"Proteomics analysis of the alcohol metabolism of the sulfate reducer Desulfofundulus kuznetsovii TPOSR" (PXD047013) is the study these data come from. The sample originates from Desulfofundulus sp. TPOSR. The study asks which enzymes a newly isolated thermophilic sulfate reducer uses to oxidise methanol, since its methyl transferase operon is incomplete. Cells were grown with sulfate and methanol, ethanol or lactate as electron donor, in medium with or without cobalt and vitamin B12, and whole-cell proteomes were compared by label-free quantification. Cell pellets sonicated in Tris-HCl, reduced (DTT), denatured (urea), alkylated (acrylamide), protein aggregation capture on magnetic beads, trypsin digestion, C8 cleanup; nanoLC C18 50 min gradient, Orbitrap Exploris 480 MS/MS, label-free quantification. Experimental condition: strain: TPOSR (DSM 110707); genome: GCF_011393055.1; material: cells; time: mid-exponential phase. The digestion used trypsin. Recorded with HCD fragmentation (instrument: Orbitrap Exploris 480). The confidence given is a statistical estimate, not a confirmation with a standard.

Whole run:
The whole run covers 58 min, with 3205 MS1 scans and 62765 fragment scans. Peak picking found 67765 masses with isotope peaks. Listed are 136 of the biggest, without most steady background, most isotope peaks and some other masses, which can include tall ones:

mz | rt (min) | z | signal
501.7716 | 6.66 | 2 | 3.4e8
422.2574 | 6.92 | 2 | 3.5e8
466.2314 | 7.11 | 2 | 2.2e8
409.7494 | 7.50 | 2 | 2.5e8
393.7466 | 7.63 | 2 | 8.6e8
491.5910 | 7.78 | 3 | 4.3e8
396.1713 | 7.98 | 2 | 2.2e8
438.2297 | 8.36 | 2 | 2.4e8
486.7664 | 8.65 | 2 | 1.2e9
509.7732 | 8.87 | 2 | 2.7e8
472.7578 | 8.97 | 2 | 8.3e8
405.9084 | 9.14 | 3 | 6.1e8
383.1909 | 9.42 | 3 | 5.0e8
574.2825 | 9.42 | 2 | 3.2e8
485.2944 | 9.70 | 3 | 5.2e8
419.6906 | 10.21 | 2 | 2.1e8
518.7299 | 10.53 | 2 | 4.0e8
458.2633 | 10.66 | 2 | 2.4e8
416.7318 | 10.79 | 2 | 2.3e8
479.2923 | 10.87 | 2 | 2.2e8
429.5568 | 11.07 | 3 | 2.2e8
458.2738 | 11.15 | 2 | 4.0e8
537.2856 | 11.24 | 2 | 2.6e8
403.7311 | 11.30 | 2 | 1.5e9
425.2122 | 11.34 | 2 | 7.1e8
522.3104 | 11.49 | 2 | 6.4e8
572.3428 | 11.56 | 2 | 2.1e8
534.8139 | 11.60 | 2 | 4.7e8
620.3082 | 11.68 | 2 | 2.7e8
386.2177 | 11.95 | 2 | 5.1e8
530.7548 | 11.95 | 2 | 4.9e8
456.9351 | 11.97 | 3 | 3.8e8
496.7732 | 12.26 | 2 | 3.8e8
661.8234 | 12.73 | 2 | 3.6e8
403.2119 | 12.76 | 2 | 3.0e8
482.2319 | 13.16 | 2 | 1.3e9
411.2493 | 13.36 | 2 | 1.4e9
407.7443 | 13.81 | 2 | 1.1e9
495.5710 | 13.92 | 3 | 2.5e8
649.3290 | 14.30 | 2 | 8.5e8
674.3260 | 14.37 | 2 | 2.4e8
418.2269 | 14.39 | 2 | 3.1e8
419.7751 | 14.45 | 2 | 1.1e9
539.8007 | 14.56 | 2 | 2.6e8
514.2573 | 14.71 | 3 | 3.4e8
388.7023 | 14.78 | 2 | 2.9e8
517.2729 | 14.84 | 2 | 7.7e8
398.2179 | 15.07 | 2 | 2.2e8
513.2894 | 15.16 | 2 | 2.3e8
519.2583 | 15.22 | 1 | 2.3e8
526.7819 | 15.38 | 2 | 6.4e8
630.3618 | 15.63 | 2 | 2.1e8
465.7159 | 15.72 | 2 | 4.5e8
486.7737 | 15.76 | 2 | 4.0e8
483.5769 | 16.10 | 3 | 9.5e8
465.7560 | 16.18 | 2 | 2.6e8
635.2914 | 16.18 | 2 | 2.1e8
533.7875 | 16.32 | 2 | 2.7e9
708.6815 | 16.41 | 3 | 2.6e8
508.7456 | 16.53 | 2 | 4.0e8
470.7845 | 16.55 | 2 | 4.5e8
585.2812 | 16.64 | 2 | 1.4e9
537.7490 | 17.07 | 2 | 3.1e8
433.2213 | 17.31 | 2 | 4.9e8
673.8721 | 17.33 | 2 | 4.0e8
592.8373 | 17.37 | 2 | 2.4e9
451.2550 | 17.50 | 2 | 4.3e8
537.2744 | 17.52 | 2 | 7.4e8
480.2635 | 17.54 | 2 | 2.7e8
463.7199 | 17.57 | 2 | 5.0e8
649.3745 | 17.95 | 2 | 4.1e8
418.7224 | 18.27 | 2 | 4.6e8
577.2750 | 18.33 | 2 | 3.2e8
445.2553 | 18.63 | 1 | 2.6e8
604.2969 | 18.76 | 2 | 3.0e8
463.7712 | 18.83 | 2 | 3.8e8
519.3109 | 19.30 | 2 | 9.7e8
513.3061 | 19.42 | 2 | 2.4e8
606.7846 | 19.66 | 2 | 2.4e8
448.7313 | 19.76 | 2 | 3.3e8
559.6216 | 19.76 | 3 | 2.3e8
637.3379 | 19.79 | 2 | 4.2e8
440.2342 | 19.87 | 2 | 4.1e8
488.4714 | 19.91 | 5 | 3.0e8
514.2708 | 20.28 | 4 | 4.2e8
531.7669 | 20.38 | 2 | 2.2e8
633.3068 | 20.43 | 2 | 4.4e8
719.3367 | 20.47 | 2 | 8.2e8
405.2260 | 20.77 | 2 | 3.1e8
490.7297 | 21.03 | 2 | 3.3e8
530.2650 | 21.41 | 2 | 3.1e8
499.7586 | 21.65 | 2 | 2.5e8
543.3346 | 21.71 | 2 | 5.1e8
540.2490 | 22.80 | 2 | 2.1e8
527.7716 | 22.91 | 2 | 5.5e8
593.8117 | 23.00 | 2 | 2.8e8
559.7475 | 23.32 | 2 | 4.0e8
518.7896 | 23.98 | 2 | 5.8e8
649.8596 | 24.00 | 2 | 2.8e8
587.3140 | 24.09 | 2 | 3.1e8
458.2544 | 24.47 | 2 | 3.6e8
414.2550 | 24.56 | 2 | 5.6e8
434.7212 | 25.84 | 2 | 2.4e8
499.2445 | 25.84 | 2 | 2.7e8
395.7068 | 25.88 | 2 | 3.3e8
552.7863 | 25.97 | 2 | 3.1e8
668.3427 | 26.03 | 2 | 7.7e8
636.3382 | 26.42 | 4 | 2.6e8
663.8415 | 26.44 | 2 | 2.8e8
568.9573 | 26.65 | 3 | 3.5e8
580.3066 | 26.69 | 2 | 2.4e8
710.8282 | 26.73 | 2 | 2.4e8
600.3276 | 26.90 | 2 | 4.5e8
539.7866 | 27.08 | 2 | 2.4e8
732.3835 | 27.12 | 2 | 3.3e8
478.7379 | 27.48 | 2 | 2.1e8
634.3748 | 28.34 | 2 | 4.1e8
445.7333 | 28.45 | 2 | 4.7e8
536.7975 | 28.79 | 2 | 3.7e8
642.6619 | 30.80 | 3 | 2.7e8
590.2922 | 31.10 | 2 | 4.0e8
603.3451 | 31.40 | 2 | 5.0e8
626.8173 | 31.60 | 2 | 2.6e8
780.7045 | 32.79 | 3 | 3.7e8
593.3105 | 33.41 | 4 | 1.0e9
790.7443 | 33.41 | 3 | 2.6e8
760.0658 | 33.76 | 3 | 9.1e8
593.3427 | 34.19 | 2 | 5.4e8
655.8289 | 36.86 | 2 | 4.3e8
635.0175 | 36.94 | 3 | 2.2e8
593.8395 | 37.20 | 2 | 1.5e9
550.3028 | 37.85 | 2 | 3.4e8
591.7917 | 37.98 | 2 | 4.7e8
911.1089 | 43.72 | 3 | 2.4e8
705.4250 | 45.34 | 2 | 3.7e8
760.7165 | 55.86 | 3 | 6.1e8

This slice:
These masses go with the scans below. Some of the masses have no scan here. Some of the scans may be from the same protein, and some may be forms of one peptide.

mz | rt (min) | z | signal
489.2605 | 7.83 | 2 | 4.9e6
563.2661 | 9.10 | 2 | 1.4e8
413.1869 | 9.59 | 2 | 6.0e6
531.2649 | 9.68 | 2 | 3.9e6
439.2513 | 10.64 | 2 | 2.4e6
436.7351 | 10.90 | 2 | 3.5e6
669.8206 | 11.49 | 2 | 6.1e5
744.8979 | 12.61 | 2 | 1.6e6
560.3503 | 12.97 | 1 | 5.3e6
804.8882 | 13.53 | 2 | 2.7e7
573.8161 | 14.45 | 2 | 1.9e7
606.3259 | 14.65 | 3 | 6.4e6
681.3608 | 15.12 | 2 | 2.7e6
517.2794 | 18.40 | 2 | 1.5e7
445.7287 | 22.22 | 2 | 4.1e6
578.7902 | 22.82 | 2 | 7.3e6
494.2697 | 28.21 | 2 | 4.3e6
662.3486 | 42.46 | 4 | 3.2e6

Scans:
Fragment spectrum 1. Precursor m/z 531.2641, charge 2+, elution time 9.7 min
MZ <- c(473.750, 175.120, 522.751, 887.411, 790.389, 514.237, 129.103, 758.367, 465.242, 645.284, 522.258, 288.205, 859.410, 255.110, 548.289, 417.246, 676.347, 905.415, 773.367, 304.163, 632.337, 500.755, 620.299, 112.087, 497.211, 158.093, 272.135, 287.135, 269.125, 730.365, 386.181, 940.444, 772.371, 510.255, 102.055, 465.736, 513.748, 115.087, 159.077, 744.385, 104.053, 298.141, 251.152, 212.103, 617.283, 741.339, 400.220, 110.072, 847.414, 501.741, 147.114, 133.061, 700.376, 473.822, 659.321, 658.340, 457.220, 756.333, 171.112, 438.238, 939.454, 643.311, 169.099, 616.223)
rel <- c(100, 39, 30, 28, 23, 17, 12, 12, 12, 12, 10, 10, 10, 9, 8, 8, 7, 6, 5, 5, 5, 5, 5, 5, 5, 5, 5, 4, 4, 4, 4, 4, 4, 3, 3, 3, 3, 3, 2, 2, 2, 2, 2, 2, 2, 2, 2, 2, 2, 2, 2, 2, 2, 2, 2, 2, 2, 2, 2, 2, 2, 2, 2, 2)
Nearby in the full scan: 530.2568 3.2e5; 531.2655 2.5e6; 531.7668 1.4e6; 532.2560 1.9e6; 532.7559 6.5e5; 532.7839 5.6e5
Proposed peptide: DRNQMLER
Reliability: near certain, 99%
Other candidates: none
Protein: Nuclease SbcCD subunit C (SAMN02745219_01960, A0A1M6HAC5, Desulfofundulus thermosubterraneus)
Annotation: Imm-E = 102.055, Imm-M = 104.053, Imm-R-NH3 = 112.087, y1-NH3 = 158.093, y1 = 175.120, b2-NH3 = 255.110, b2 = 272.135, y2-NH3 = 287.135, y2 = 304.163, b3 = 386.181, y3-NH3 = 400.220, y3 = 417.246, y7-NH3^2+ = 465.242, y7^2+ = 473.750, b4-NH3 = 497.211, b4 = 514.237, precursor-H2O^2+ = 522.258, precursor-NH3^2+ = 522.751, y4 = 548.289, a5 = 617.283, b5 = 645.284, y5-H2O = 658.340, y5-NH3 = 659.321, y5 = 676.347, a6 = 730.365, b6-NH3 = 741.339, b6 = 758.367, y6-H2O = 772.371, y6-NH3 = 773.367, y6 = 790.389, a7 = 859.410, b7 = 887.411

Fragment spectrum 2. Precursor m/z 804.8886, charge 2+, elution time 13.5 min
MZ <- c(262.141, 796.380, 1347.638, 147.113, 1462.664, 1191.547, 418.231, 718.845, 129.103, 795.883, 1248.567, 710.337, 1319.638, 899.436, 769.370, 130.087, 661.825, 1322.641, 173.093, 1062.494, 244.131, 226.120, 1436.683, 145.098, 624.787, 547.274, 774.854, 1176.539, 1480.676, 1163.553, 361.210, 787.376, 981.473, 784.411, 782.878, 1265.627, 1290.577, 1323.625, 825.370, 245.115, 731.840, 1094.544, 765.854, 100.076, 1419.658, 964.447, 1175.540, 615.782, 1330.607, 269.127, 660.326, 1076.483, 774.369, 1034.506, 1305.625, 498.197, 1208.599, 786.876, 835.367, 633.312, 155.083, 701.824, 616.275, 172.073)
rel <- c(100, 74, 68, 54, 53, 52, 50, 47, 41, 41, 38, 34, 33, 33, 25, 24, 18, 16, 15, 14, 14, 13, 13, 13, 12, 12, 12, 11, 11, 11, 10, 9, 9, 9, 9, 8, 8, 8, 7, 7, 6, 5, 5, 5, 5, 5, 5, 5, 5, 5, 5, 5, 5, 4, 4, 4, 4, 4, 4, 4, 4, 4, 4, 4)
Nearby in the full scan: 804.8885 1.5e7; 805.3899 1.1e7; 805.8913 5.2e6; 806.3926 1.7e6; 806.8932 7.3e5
Proposed peptide: ATNGGNIRDYEGVDK
Reliability: near certain, 99%
Other candidates: none
Protein: Iron-containing alcohol dehydrogenase (GFC01_00315, A0A6N7IMC2, Desulfofundulus thermobenzoicus)
Annotation: y1-H2O = 129.103, y1-NH3 = 130.087, a2 = 145.098, y1 = 147.113, b2-H2O = 155.083, internal-NG = 172.073, b2 = 173.093, y2-H2O = 244.131, y2-NH3 = 245.115, y2 = 262.141, b3-H2O = 269.127, y3 = 361.210, y4 = 418.231, b6-NH3 = 498.197, y5 = 547.274, b12-H2O^2+ = 615.782, b12-NH3^2+ = 616.275, b12^2+ = 624.787, y11^2+ = 633.312, y12^2+ = 661.825, y6 = 710.337, y13^2+ = 718.845, b14^2+ = 731.840, y14^2+ = 769.370, b8 = 784.411, precursor-H2O^2+ = 795.883, precursor-NH3^2+ = 796.380, y7 = 825.370, b9 = 899.436, y8-NH3 = 964.447, y8 = 981.473, a10 = 1034.506, b10 = 1062.494, y9 = 1094.544, a11 = 1163.553, b11 = 1191.547, y10 = 1208.599, b12 = 1248.567, y11 = 1265.627, y12-NH3 = 1305.625, a13 = 1319.638, y12 = 1322.641, b13-NH3 = 1330.607, b13 = 1347.638, y13-NH3 = 1419.658, y13 = 1436.683, b14 = 1462.664

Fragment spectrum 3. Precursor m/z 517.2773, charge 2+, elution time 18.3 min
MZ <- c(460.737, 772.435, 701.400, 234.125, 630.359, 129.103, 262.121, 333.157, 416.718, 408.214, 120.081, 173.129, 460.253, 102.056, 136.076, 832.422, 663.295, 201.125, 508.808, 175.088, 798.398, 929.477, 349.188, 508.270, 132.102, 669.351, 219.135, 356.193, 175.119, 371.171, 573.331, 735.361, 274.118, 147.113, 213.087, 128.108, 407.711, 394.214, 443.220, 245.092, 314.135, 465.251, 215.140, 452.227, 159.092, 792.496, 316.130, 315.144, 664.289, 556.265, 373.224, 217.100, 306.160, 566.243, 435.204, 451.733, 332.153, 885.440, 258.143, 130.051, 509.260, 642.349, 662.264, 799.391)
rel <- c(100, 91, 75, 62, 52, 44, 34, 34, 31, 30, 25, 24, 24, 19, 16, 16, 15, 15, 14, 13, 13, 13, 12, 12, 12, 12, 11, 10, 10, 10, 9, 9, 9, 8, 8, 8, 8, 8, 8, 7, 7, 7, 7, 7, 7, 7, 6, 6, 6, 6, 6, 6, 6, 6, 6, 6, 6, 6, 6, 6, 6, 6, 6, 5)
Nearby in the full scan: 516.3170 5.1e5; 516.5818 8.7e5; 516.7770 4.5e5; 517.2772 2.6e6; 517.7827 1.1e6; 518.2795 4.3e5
Proposed peptide: NFAAGISPTR
Reliability: near certain, 99%
Other candidates: none
Protein: Probable 6-oxopurine nucleoside phosphorylase (SAMN02745219_01221, A0A1M6EJX7, Desulfofundulus thermosubterraneus)
Annotation: Imm-F = 120.081, internal-IS-CO = 173.129, y1 = 175.119, internal-IS = 201.125, a2 = 234.125, b2-NH3 = 245.092, b2 = 262.121, b3-H2O = 315.144, b3-NH3 = 316.130, b3 = 333.157, y3-NH3 = 356.193, y3 = 373.224, y4-NH3 = 443.220, y4 = 460.253, precursor-H2O^2+ = 508.270, y5 = 573.331, y6 = 630.359, y7 = 701.400, y8 = 772.435

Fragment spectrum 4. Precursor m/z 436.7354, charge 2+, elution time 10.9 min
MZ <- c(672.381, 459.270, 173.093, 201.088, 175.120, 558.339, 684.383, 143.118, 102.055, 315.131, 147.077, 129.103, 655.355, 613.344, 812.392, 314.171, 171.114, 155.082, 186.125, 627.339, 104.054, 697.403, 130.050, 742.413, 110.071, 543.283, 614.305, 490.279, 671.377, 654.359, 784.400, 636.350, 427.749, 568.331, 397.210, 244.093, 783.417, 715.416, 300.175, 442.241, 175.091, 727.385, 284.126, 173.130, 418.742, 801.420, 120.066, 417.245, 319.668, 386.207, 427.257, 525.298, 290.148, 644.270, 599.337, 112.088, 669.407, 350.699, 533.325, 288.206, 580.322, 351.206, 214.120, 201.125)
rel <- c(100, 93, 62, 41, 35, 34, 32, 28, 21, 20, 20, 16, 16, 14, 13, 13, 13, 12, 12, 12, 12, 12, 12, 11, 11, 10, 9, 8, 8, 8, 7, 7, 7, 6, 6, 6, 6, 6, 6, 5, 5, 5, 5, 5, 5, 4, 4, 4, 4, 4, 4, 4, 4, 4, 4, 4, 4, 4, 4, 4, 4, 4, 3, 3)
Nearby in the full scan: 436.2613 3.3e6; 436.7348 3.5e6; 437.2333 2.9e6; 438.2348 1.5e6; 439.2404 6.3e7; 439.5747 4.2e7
Proposed peptide: AENVGNLR
Reliability: near certain, 99%
Other candidates: none
Protein: Probable 6-oxopurine nucleoside phosphorylase (SAMN02745219_01221, A0A1M6EJX7, Desulfofundulus thermosubterraneus)
Annotation: Imm-E = 102.055, Imm-R-NH3 = 112.088, a2 = 173.093, y1 = 175.120, internal-NV-CO = 186.125, b2 = 201.088, internal-NV = 214.120, internal-EN = 244.093, y2 = 288.206, b3 = 315.131, y4-NH3 = 442.241, y4 = 459.270, y5 = 558.339, y6-NH3 = 655.355, y6 = 672.381, y7-H2O = 783.417, y7-NH3 = 784.400, y7 = 801.420

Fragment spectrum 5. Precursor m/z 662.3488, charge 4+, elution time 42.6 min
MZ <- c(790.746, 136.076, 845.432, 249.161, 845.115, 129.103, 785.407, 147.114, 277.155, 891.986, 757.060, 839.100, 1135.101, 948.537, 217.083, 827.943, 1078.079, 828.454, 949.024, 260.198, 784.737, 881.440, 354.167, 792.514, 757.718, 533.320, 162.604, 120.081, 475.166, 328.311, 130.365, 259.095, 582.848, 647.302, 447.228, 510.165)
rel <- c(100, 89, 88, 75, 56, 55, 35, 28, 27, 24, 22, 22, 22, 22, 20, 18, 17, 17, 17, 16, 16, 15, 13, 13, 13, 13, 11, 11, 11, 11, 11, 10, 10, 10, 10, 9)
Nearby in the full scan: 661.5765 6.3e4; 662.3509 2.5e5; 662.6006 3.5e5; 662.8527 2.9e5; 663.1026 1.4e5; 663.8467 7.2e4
Proposed peptide: not identified

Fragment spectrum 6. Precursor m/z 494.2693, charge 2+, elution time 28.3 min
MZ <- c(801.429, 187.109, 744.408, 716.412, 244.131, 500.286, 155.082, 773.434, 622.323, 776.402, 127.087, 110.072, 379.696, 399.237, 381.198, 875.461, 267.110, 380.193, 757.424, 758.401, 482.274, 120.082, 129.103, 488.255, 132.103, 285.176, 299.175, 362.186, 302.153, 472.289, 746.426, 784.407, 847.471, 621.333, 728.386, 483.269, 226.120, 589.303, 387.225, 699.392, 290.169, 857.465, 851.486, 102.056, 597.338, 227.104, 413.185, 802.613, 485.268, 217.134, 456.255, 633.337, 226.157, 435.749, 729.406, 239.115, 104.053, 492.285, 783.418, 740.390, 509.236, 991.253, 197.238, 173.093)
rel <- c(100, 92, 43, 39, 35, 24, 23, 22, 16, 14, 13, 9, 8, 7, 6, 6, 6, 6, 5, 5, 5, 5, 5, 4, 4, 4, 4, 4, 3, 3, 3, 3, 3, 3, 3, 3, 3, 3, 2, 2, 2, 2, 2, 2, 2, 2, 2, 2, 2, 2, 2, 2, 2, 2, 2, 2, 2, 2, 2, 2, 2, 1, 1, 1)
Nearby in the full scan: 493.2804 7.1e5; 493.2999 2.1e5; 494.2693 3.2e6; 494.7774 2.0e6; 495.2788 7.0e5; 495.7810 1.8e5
Proposed peptide: RLETPFGPA
Reliability: near certain, 98%
Other candidates: none
Protein: Probable 6-oxopurine nucleoside phosphorylase (SAMN02745219_01221, A0A1M6EJX7, Desulfofundulus thermosubterraneus)
Annotation: Imm-E = 102.056, Imm-F = 120.082, internal-GP-CO = 127.087, internal-GP = 155.082, y2 = 187.109, y3-H2O = 226.120, y3 = 244.131, b5-H2O^2+ = 290.169, b5^2+ = 299.175, internal-PFG = 302.153, b3 = 399.237, a4 = 472.289, b4-H2O = 482.274, precursor-H2O^2+ = 485.268, y5 = 488.255, b4 = 500.286, y6 = 589.303, b5 = 597.338, a6 = 716.412, b6 = 744.408, a7 = 773.434, b7-H2O = 783.418, b7-NH3 = 784.407, b7 = 801.429

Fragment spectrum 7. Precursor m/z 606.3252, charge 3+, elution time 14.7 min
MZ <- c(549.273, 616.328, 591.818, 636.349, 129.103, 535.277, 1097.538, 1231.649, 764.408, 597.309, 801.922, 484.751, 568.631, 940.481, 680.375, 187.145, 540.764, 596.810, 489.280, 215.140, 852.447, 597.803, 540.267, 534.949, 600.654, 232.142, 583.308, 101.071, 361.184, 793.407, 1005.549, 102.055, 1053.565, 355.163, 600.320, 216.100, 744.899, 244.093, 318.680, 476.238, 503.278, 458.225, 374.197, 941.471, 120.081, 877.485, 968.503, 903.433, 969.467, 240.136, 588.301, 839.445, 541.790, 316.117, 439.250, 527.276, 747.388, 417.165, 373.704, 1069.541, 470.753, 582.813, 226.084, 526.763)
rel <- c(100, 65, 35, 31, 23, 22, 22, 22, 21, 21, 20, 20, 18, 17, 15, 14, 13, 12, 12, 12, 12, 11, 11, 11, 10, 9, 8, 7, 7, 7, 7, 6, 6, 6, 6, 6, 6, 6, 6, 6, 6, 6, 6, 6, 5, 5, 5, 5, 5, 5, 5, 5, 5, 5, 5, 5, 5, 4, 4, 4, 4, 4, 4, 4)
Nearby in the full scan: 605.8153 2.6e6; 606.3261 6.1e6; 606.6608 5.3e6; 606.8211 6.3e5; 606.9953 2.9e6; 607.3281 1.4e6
Proposed peptide: LTNEKPEGALQFKEGR
Reliability: near certain, 99%
Other candidates: none
Protein: Uncharacterized conserved protein, DUF169 family (SAMN02745219_02339, A0A1M6IIP1, Desulfofundulus thermosubterraneus)
Annotation: Imm-Q = 101.071, Imm-E = 102.055, Imm-F = 120.081, a2 = 187.145, b2 = 215.140, internal-TN = 216.100, internal-NE-H2O = 226.084, y2 = 232.142, internal-NE = 244.093, y5^2+ = 318.680, internal-PEGA = 355.163, y3 = 361.184, y6-H2O^2+ = 373.704, y6-NH3^2+ = 374.197, y7^2+ = 439.250, b4 = 458.225, y4 = 489.280, y9^2+ = 503.278, b10^2+ = 527.276, y14^3+ = 534.949, y15^3+ = 568.631, precursor-H2O^3+ = 600.320, precursor-NH3^3+ = 600.654, y11^2+ = 616.328, y5 = 636.349, y12^2+ = 680.375, y13^2+ = 744.899, y6-NH3 = 747.388, y6 = 764.408, b14^2+ = 793.407, y14^2+ = 801.922, y15^2+ = 852.447, y7 = 877.485, b9 = 940.481, y9 = 1005.549, b10 = 1053.565, y11 = 1231.649

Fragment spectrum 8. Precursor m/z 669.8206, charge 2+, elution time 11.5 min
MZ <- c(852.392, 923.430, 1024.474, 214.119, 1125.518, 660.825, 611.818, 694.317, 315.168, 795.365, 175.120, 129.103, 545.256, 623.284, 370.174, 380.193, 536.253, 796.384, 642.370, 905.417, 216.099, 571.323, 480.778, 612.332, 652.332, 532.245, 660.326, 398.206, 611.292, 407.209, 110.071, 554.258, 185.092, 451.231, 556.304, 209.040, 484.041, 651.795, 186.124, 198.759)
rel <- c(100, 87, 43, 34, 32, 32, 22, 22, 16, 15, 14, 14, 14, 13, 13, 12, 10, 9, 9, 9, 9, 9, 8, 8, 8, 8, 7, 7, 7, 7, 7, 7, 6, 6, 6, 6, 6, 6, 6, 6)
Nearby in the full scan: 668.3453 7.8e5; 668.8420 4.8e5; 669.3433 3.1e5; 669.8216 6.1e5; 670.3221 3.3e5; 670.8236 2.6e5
Proposed peptide: VNTTAGTASEMTR
Reliability: near certain, 99%
Other candidates: none
Protein: Iron-containing alcohol dehydrogenase (GFC01_00315, A0A6N7IMC2, Desulfofundulus thermobenzoicus)
Annotation: y1 = 175.120, a2 = 186.124, b2 = 214.119, internal-NT = 216.099, b3 = 315.168, b4-H2O = 398.206, y3 = 407.209, y4 = 536.253, y11-H2O^2+ = 554.258, y5 = 623.284, precursor-H2O^2+ = 660.825, y6 = 694.317, y7 = 795.365, y8 = 852.392, y9-H2O = 905.417, y9 = 923.430, y10 = 1024.474, y11 = 1125.518

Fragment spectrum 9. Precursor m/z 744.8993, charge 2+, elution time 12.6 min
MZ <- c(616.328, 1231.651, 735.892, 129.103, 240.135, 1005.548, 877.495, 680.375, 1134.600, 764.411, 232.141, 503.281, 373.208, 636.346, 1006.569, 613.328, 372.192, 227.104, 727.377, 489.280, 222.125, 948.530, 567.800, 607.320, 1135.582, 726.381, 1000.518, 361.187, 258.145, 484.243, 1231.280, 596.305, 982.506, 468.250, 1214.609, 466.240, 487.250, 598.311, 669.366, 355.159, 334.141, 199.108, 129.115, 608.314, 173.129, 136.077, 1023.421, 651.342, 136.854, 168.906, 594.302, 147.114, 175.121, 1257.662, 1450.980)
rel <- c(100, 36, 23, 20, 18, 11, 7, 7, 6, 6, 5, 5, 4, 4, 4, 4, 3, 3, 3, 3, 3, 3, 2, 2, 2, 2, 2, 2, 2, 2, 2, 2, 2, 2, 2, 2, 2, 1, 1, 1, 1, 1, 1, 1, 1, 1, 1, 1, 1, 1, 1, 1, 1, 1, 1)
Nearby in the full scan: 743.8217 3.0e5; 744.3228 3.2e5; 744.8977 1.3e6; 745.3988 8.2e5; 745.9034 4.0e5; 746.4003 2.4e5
Compared with scan 7, the neutral mass is about 328.17 Da lighter. The peaks in common include scan 7's y5, y6, y7, y9, y9^2+, y11, y11^2+ and y12^2+.
Proposed peptide: EKPEGALQFKEGR
Reliability: near certain, 99%
Other candidates: none
Protein: Uncharacterized conserved protein, DUF169 family (SAMN02745219_02339, A0A1M6IIP1, Desulfofundulus thermosubterraneus)
Annotation: Imm-R = 129.115, y1 = 175.121, internal-PE-CO = 199.108, internal-PE = 227.104, y2 = 232.141, b2-H2O = 240.135, b2 = 258.145, y3 = 361.187, b4-H2O = 466.240, internal-PEGAL = 468.250, b4 = 484.243, y4 = 489.280, y9^2+ = 503.281, y10^2+ = 567.800, internal-PEGALQ = 596.305, y11-H2O^2+ = 607.320, y11^2+ = 616.328, y5 = 636.346, y12^2+ = 680.375, precursor-H2O^2+ = 735.892, y6 = 764.411, y7 = 877.495, y8 = 948.530, b9-H2O = 982.506, b9 = 1000.518, y9 = 1005.548, y10 = 1134.600, y11-NH3 = 1214.609, y11 = 1231.651, b11 = 1257.662

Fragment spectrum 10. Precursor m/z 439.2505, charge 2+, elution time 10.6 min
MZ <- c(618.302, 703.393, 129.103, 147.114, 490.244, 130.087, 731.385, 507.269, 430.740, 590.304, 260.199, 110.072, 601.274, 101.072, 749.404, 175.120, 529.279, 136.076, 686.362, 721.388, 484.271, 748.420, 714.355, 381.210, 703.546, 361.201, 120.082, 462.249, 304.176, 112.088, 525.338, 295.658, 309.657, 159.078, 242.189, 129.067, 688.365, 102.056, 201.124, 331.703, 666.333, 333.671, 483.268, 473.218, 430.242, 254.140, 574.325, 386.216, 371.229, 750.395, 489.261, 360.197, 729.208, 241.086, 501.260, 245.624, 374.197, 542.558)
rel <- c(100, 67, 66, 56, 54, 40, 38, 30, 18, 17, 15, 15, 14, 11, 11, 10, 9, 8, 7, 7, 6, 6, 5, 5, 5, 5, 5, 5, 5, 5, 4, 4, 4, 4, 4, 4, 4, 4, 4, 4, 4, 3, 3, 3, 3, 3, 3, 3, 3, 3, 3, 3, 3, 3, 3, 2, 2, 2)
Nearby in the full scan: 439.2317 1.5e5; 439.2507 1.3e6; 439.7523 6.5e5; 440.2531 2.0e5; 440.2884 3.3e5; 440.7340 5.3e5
Proposed peptide: RFGEQLK
Reliability: near certain, 99%
Other candidates: none
Protein: Nuclease SbcCD subunit C (SAMN02745219_01960, A0A1M6HAC5, Desulfofundulus thermosubterraneus)
Annotation: Imm-Q = 101.072, Imm-E = 102.056, Imm-R-NH3 = 112.088, Imm-F = 120.082, y1-H2O = 129.103, y1-NH3 = 130.087, y1 = 147.114, y2-H2O = 242.189, b4^2+ = 245.624, y2 = 260.199, b2 = 304.176, b5^2+ = 309.657, b3 = 361.201, y3-NH3 = 371.229, precursor-H2O^2+ = 430.242, precursor-NH3^2+ = 430.740, a4 = 462.249, b4-NH3 = 473.218, b4 = 490.244, y5 = 574.325, a5 = 590.304, b5-NH3 = 601.274, b5 = 618.302, y6-H2O = 703.393, b6-NH3 = 714.355, y6 = 721.388, b6 = 731.385

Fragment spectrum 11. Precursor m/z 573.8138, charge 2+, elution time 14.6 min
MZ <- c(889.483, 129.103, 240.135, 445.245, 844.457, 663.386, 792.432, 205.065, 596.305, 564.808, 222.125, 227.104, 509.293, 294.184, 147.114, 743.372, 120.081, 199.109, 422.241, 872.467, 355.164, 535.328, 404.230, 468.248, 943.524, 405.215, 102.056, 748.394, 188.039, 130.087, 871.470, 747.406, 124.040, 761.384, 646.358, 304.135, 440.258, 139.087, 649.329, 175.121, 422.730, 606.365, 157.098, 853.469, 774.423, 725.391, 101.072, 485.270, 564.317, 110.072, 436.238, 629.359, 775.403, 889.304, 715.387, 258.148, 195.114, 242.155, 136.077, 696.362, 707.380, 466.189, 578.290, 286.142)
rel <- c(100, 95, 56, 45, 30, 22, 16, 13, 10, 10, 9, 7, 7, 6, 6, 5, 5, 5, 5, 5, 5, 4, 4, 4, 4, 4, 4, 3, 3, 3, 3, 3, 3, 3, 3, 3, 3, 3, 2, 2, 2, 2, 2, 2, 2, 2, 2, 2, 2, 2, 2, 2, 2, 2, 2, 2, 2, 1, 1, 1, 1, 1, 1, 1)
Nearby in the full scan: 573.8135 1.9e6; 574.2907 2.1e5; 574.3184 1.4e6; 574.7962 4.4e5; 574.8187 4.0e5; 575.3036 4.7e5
Compared with scan 9, the neutral mass is about 342.17 Da lighter. The peaks in common include that scan's b2. Moved by the same mass: that scan's y4 to 147.114 (y1 here), y5 to 294.184 (y2 here), y6 to 422.241 (y3 here), y7 to 535.328 (y4 here), y8 to 606.365 (y5 here).
Proposed peptide: EKPEGALQFK
Reliability: near certain, 99%
Other candidates: none
Protein: Uncharacterized conserved protein, DUF169 family (SAMN02745219_02339, A0A1M6IIP1, Desulfofundulus thermosubterraneus)
Annotation: Imm-Q = 101.072, a1 = 102.056, Imm-F = 120.081, y1-H2O = 129.103, y1-NH3 = 130.087, y1 = 147.114, internal-PE-CO = 199.109, internal-PE = 227.104, b2-H2O = 240.135, b2 = 258.148, y2 = 294.184, internal-PEGA = 355.164, y3-H2O = 404.230, y3-NH3 = 405.215, y3 = 422.241, y8-H2O^2+ = 436.238, y8^2+ = 445.245, internal-PEGAL = 468.248, y9^2+ = 509.293, y4 = 535.328, precursor-H2O^2+ = 564.808, internal-PEGALQ = 596.305, y5 = 606.365, y6-NH3 = 646.358, y6 = 663.386, b7-H2O = 707.380, b7 = 725.391, y7-H2O = 774.423, y7-NH3 = 775.403, y7 = 792.432, y8-H2O = 871.470, y8 = 889.483

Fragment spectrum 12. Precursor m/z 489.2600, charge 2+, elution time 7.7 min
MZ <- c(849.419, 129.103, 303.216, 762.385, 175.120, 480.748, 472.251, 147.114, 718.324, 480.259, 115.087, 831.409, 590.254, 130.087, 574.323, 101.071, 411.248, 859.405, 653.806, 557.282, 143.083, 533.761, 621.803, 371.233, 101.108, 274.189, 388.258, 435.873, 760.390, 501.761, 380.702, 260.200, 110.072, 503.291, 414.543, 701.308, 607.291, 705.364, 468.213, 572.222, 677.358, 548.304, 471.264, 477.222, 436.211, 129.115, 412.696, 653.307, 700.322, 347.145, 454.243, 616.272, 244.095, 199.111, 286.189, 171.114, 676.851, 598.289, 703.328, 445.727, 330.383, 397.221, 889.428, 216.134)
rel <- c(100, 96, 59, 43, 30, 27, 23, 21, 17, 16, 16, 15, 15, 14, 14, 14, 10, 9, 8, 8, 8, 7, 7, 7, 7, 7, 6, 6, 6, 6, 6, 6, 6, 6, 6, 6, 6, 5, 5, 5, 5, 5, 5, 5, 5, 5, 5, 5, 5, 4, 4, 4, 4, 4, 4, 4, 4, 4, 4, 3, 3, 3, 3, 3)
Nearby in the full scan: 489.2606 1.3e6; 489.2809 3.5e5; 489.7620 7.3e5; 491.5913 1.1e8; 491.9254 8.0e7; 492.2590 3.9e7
Proposed peptide: KSGMADQIK
Reliability: near certain, 99%
Other candidates: none
Protein: Iron-containing alcohol dehydrogenase (GFC01_00315, A0A6N7IMC2, Desulfofundulus thermobenzoicus)
Annotation: Imm-Q = 101.071, a1 = 101.108, y1-H2O = 129.103, y1-NH3 = 130.087, y1 = 147.114, b2-NH3 = 199.111, b2 = 216.134, internal-DQ = 244.095, y2 = 260.200, y3-NH3 = 371.233, y3 = 388.258, precursor-H2O^2+ = 480.259, precursor-NH3^2+ = 480.748, y4 = 503.291, y5 = 574.323, y6 = 705.364, b7 = 718.324, y7 = 762.385, b8 = 831.409, y8 = 849.419

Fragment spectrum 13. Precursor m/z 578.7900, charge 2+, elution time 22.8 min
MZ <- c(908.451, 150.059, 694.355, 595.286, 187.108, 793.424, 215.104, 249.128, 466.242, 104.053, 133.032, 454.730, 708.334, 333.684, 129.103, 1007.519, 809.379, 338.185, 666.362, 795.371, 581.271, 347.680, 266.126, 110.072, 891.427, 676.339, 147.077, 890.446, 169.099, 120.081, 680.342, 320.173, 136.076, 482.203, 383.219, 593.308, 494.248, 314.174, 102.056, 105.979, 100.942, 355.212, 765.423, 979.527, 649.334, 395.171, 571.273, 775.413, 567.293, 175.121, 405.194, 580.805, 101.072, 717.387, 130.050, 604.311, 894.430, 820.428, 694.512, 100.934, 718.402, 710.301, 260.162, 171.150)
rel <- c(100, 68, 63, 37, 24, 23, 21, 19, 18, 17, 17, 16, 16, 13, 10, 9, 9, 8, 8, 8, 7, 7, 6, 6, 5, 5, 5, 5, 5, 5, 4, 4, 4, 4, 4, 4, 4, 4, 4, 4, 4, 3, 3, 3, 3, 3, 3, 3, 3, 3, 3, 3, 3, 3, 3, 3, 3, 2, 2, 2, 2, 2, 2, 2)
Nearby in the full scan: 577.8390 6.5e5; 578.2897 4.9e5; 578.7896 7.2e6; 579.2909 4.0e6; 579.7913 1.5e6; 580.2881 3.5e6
Proposed peptide: LSHQEVVDVM
Reliability: near certain, 99%
Other candidates: none
Protein: Probable 6-oxopurine nucleoside phosphorylase (SAMN02745219_01221, A0A1M6EJX7, Desulfofundulus thermosubterraneus)
Annotation: Imm-Q = 101.072, Imm-E = 102.056, Imm-M = 104.053, Imm-H = 110.072, y1 = 150.059, internal-VD-CO = 187.108, internal-VD = 215.104, y2 = 249.128, internal-HQ = 266.126, internal-VVD = 314.174, b3-H2O = 320.173, b3 = 338.185, b6^2+ = 347.680, internal-HQE = 395.171, b8^2+ = 454.730, b4 = 466.242, internal-SHQE = 482.203, a5 = 567.293, b5 = 595.286, a6 = 666.362, b6-H2O = 676.339, b6 = 694.355, b7-H2O = 775.413, b7 = 793.424, b8-H2O = 890.446, b8-NH3 = 891.427, b8 = 908.451, a9 = 979.527, b9 = 1007.519

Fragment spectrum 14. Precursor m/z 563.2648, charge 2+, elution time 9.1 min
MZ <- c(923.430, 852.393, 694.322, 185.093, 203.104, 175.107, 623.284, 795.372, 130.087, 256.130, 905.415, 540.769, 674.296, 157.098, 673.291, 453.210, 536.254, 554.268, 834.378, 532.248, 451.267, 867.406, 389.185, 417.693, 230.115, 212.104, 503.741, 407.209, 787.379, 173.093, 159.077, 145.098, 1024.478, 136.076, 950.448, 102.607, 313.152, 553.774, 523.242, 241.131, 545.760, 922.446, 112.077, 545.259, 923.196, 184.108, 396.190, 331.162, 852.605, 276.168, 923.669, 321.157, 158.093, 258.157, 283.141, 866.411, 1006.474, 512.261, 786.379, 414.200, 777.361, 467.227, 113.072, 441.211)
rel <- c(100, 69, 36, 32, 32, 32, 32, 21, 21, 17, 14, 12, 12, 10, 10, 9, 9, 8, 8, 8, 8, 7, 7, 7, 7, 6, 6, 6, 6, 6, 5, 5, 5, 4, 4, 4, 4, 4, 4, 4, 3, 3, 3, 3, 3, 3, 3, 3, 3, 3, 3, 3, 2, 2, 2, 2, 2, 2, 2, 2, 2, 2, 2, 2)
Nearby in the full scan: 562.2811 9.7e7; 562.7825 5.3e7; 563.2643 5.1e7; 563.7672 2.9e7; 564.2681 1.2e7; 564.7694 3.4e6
Relative to scan 8, the neutral mass is about 213.11 Da lighter. Recurring here: that scan's y3, y4, y5, y6, y7, y8, y9 and y10.
Proposed peptide: TTAGTASEMTR
Reliability: near certain, 99%
Other candidates: none
Protein: Iron-containing alcohol dehydrogenase (GFC01_00315, A0A6N7IMC2, Desulfofundulus thermobenzoicus)
Annotation: internal-TA-CO = 145.098, y1-NH3 = 158.093, internal-GT = 159.077, internal-TA = 173.093, a2 = 175.107, b2-H2O = 185.093, b2 = 203.104, internal-TAG-H2O = 212.104, internal-TAG = 230.115, b3-H2O = 256.130, y2-H2O = 258.157, y2 = 276.168, b4-H2O = 313.152, b4 = 331.162, y7-H2O^2+ = 389.185, y3 = 407.209, b5-H2O = 414.200, y8-H2O^2+ = 417.693, y9-H2O^2+ = 453.210, y10-H2O^2+ = 503.741, y4 = 536.254, y5 = 623.284, y6 = 694.322, y7-H2O = 777.361, y7 = 795.372, y8-H2O = 834.378, y8 = 852.393, y9-H2O = 905.415, y9 = 923.430, y10-H2O = 1006.474, y10 = 1024.478

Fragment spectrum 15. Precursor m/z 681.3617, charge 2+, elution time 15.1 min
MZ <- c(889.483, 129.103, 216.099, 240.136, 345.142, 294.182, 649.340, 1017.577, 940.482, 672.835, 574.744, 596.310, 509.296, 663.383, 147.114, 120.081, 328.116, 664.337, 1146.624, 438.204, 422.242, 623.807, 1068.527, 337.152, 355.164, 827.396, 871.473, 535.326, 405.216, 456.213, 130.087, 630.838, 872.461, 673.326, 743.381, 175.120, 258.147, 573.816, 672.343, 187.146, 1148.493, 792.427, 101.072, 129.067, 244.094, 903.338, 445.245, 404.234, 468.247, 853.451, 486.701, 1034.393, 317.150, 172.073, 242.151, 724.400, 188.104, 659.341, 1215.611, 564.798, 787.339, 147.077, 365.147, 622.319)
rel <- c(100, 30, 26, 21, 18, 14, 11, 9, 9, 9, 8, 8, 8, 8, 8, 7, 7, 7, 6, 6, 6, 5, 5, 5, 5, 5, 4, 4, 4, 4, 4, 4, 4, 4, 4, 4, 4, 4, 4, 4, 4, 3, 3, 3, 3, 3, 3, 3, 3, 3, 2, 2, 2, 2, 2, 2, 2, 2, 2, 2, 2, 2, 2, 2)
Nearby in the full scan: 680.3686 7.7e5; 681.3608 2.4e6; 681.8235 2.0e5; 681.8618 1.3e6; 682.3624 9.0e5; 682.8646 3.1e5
Relative to scan 11, the neutral mass is about 215.10 Da heavier. Shared peaks include that scan's y2, y3, y4, y6, y7, y8, y8^2+ and y9^2+. Moved by the same mass: that scan's b7 to 940.482 (b9 here).
Proposed peptide: TNEKPEGALQFK
Reliability: near certain, 99%
Other candidates: none
Protein: Uncharacterized conserved protein, DUF169 family (SAMN02745219_02339, A0A1M6IIP1, Desulfofundulus thermosubterraneus)
Annotation: Imm-Q = 101.072, Imm-F = 120.081, internal-GA = 129.067, y1-H2O = 129.103, y1-NH3 = 130.087, y1 = 147.114, a2 = 188.104, b2 = 216.099, internal-EK-H2O = 240.136, internal-LQ = 242.151, internal-NE = 244.094, internal-EK = 258.147, y2 = 294.182, a3 = 317.150, b3-NH3 = 328.116, b3 = 345.142, internal-PEGA = 355.164, y3-H2O = 404.234, y3-NH3 = 405.216, y3 = 422.242, y8^2+ = 445.245, b4-NH3 = 456.213, internal-PEGAL = 468.247, y9^2+ = 509.296, y4 = 535.326, y10^2+ = 573.816, internal-PEGALQ = 596.310, y11-NH3^2+ = 622.319, y11^2+ = 630.838, y6 = 663.383, y7 = 792.427, b8 = 827.396, y8-H2O = 871.473, y8-NH3 = 872.461, y8 = 889.483, b9 = 940.482, y9 = 1017.577, b10 = 1068.527, y10 = 1146.624, b11 = 1215.611

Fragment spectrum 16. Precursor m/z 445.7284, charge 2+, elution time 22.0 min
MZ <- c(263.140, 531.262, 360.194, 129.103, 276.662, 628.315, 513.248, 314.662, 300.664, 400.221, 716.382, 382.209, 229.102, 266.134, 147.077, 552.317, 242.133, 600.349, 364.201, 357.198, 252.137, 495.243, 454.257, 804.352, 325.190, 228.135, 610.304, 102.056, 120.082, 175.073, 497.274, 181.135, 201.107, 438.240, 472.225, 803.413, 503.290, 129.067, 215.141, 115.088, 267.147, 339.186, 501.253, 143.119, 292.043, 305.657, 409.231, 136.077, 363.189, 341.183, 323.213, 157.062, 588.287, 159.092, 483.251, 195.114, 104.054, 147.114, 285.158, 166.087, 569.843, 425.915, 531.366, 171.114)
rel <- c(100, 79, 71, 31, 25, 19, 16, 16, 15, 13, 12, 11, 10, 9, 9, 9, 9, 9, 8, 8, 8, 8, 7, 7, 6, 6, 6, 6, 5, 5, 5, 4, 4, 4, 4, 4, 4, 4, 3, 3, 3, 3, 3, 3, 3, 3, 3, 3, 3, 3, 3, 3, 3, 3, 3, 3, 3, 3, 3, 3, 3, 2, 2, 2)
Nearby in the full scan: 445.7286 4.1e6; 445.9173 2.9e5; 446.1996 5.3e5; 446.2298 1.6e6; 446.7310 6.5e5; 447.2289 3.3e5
Proposed peptide: SSKPMPPF
Reliability: near certain, 99%
Other candidates: none
Protein: Iron-containing alcohol dehydrogenase (GFC01_00315, A0A6N7IMC2, Desulfofundulus thermobenzoicus)
Annotation: Imm-M = 104.054, Imm-F = 120.082, a2 = 147.077, b2-H2O = 157.062, y1 = 166.087, b2 = 175.073, internal-PP = 195.114, internal-PM-CO = 201.107, internal-PM = 229.102, y2 = 263.140, b5^2+ = 266.134, b3-H2O = 285.158, b6-H2O^2+ = 305.657, b6^2+ = 314.662, internal-KPM = 357.198, y3 = 360.194, b7^2+ = 363.189, b4-H2O = 382.209, b4 = 400.221, b5-H2O = 513.248, b5 = 531.262, y5 = 588.287, b6-H2O = 610.304, b6 = 628.315, y6 = 716.382, y7 = 803.413

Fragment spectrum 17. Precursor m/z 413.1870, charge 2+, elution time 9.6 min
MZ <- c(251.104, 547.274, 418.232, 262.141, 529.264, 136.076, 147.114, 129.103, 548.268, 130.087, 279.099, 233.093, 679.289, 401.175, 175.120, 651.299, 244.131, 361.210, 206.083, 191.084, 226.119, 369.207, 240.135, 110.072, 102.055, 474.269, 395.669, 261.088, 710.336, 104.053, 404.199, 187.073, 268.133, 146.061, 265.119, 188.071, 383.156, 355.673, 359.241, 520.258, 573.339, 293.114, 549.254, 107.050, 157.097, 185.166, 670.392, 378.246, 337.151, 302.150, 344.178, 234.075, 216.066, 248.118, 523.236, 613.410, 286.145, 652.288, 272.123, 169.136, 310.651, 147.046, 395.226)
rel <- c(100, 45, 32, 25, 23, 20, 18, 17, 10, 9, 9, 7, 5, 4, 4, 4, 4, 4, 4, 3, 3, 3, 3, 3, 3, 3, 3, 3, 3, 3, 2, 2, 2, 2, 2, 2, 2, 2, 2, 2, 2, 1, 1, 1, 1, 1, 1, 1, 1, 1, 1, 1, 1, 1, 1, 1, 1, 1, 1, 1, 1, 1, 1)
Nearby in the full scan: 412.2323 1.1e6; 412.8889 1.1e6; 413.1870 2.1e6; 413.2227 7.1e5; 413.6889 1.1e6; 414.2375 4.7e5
Against scan 2, this peptide measures about 783.40 Da lighter. The peaks in common include that scan's y1, y2, y3, y4, y5 and y6. Moved by the same mass: scan 2's b10 to 279.099 (b2 here).
Proposed peptide: DYEGVDK
Reliability: near certain, 99%
Other candidates: none
Protein: Iron-containing alcohol dehydrogenase (GFC01_00315, A0A6N7IMC2, Desulfofundulus thermobenzoicus)
Annotation: Imm-E = 102.055, y1-H2O = 129.103, y1-NH3 = 130.087, Imm-Y = 136.076, y1 = 147.114, internal-GV = 157.097, internal-EG = 187.073, y2-H2O = 244.131, a2 = 251.104, b2-H2O = 261.088, y2 = 262.141, internal-YE-CO = 265.119, internal-GVD = 272.123, b2 = 279.099, internal-YE = 293.114, y6^2+ = 355.673, y3 = 361.210, y4 = 418.232, y5-H2O = 529.264, y5 = 547.274, y6 = 710.336

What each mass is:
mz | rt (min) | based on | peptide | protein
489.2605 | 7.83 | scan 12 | KSGMADQIK | Iron-containing alcohol dehydrogenase (A0A6N7IMC2)
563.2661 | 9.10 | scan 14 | TTAGTASEMTR | Iron-containing alcohol dehydrogenase (A0A6N7IMC2)
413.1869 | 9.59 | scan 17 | DYEGVDK | Iron-containing alcohol dehydrogenase (A0A6N7IMC2)
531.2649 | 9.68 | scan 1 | DRNQMLER | Nuclease SbcCD subunit C (A0A1M6HAC5)
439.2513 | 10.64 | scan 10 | RFGEQLK | Nuclease SbcCD subunit C (A0A1M6HAC5)
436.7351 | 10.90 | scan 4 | AENVGNLR | Probable 6-oxopurine nucleoside phosphorylase (A0A1M6EJX7)
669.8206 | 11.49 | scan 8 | VNTTAGTASEMTR | Iron-containing alcohol dehydrogenase (A0A6N7IMC2)
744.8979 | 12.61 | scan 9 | EKPEGALQFKEGR | Uncharacterized conserved protein, DUF169 family (A0A1M6IIP1)
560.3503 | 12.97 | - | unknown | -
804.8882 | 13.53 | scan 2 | ATNGGNIRDYEGVDK | Iron-containing alcohol dehydrogenase (A0A6N7IMC2)
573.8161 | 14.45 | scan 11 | EKPEGALQFK | Uncharacterized conserved protein, DUF169 family (A0A1M6IIP1)
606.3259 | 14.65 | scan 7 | LTNEKPEGALQFKEGR | Uncharacterized conserved protein, DUF169 family (A0A1M6IIP1)
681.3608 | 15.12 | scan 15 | TNEKPEGALQFK | Uncharacterized conserved protein, DUF169 family (A0A1M6IIP1)
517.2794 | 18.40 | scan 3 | NFAAGISPTR | Probable 6-oxopurine nucleoside phosphorylase (A0A1M6EJX7)
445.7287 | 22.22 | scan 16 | SSKPMPPF | Iron-containing alcohol dehydrogenase (A0A6N7IMC2)
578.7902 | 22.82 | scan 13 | LSHQEVVDVM | Probable 6-oxopurine nucleoside phosphorylase (A0A1M6EJX7)
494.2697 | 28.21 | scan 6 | RLETPFGPA | Probable 6-oxopurine nucleoside phosphorylase (A0A1M6EJX7)
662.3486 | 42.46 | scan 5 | unknown | -

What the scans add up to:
- Scans 1 and 10: 2 peptides of Nuclease SbcCD subunit C (SAMN02745219_01960, A0A1M6HAC5, Desulfofundulus thermosubterraneus). These scans cover residues 166-173 and 179-185 of its 1206 residues.
- Scans 2, 8, 12, 14, 16 and 17: 6 peptides of Iron-containing alcohol dehydrogenase (GFC01_00315, A0A6N7IMC2, Desulfofundulus thermobenzoicus). These scans cover residues 48-56, 115-137 and 140-152 of its 387 residues.
- Scans 3, 4, 6 and 13: 4 peptides of Probable 6-oxopurine nucleoside phosphorylase (SAMN02745219_01221, A0A1M6EJX7, Desulfofundulus thermosubterraneus). These scans cover residues 25-33 and 204-231 of its 260 residues.
- Scans 7, 9, 11 and 15: 4 peptides of Uncharacterized conserved protein, DUF169 family (SAMN02745219_02339, A0A1M6IIP1, Desulfofundulus thermosubterraneus). These scans cover residues 20-35 of its 264 residues.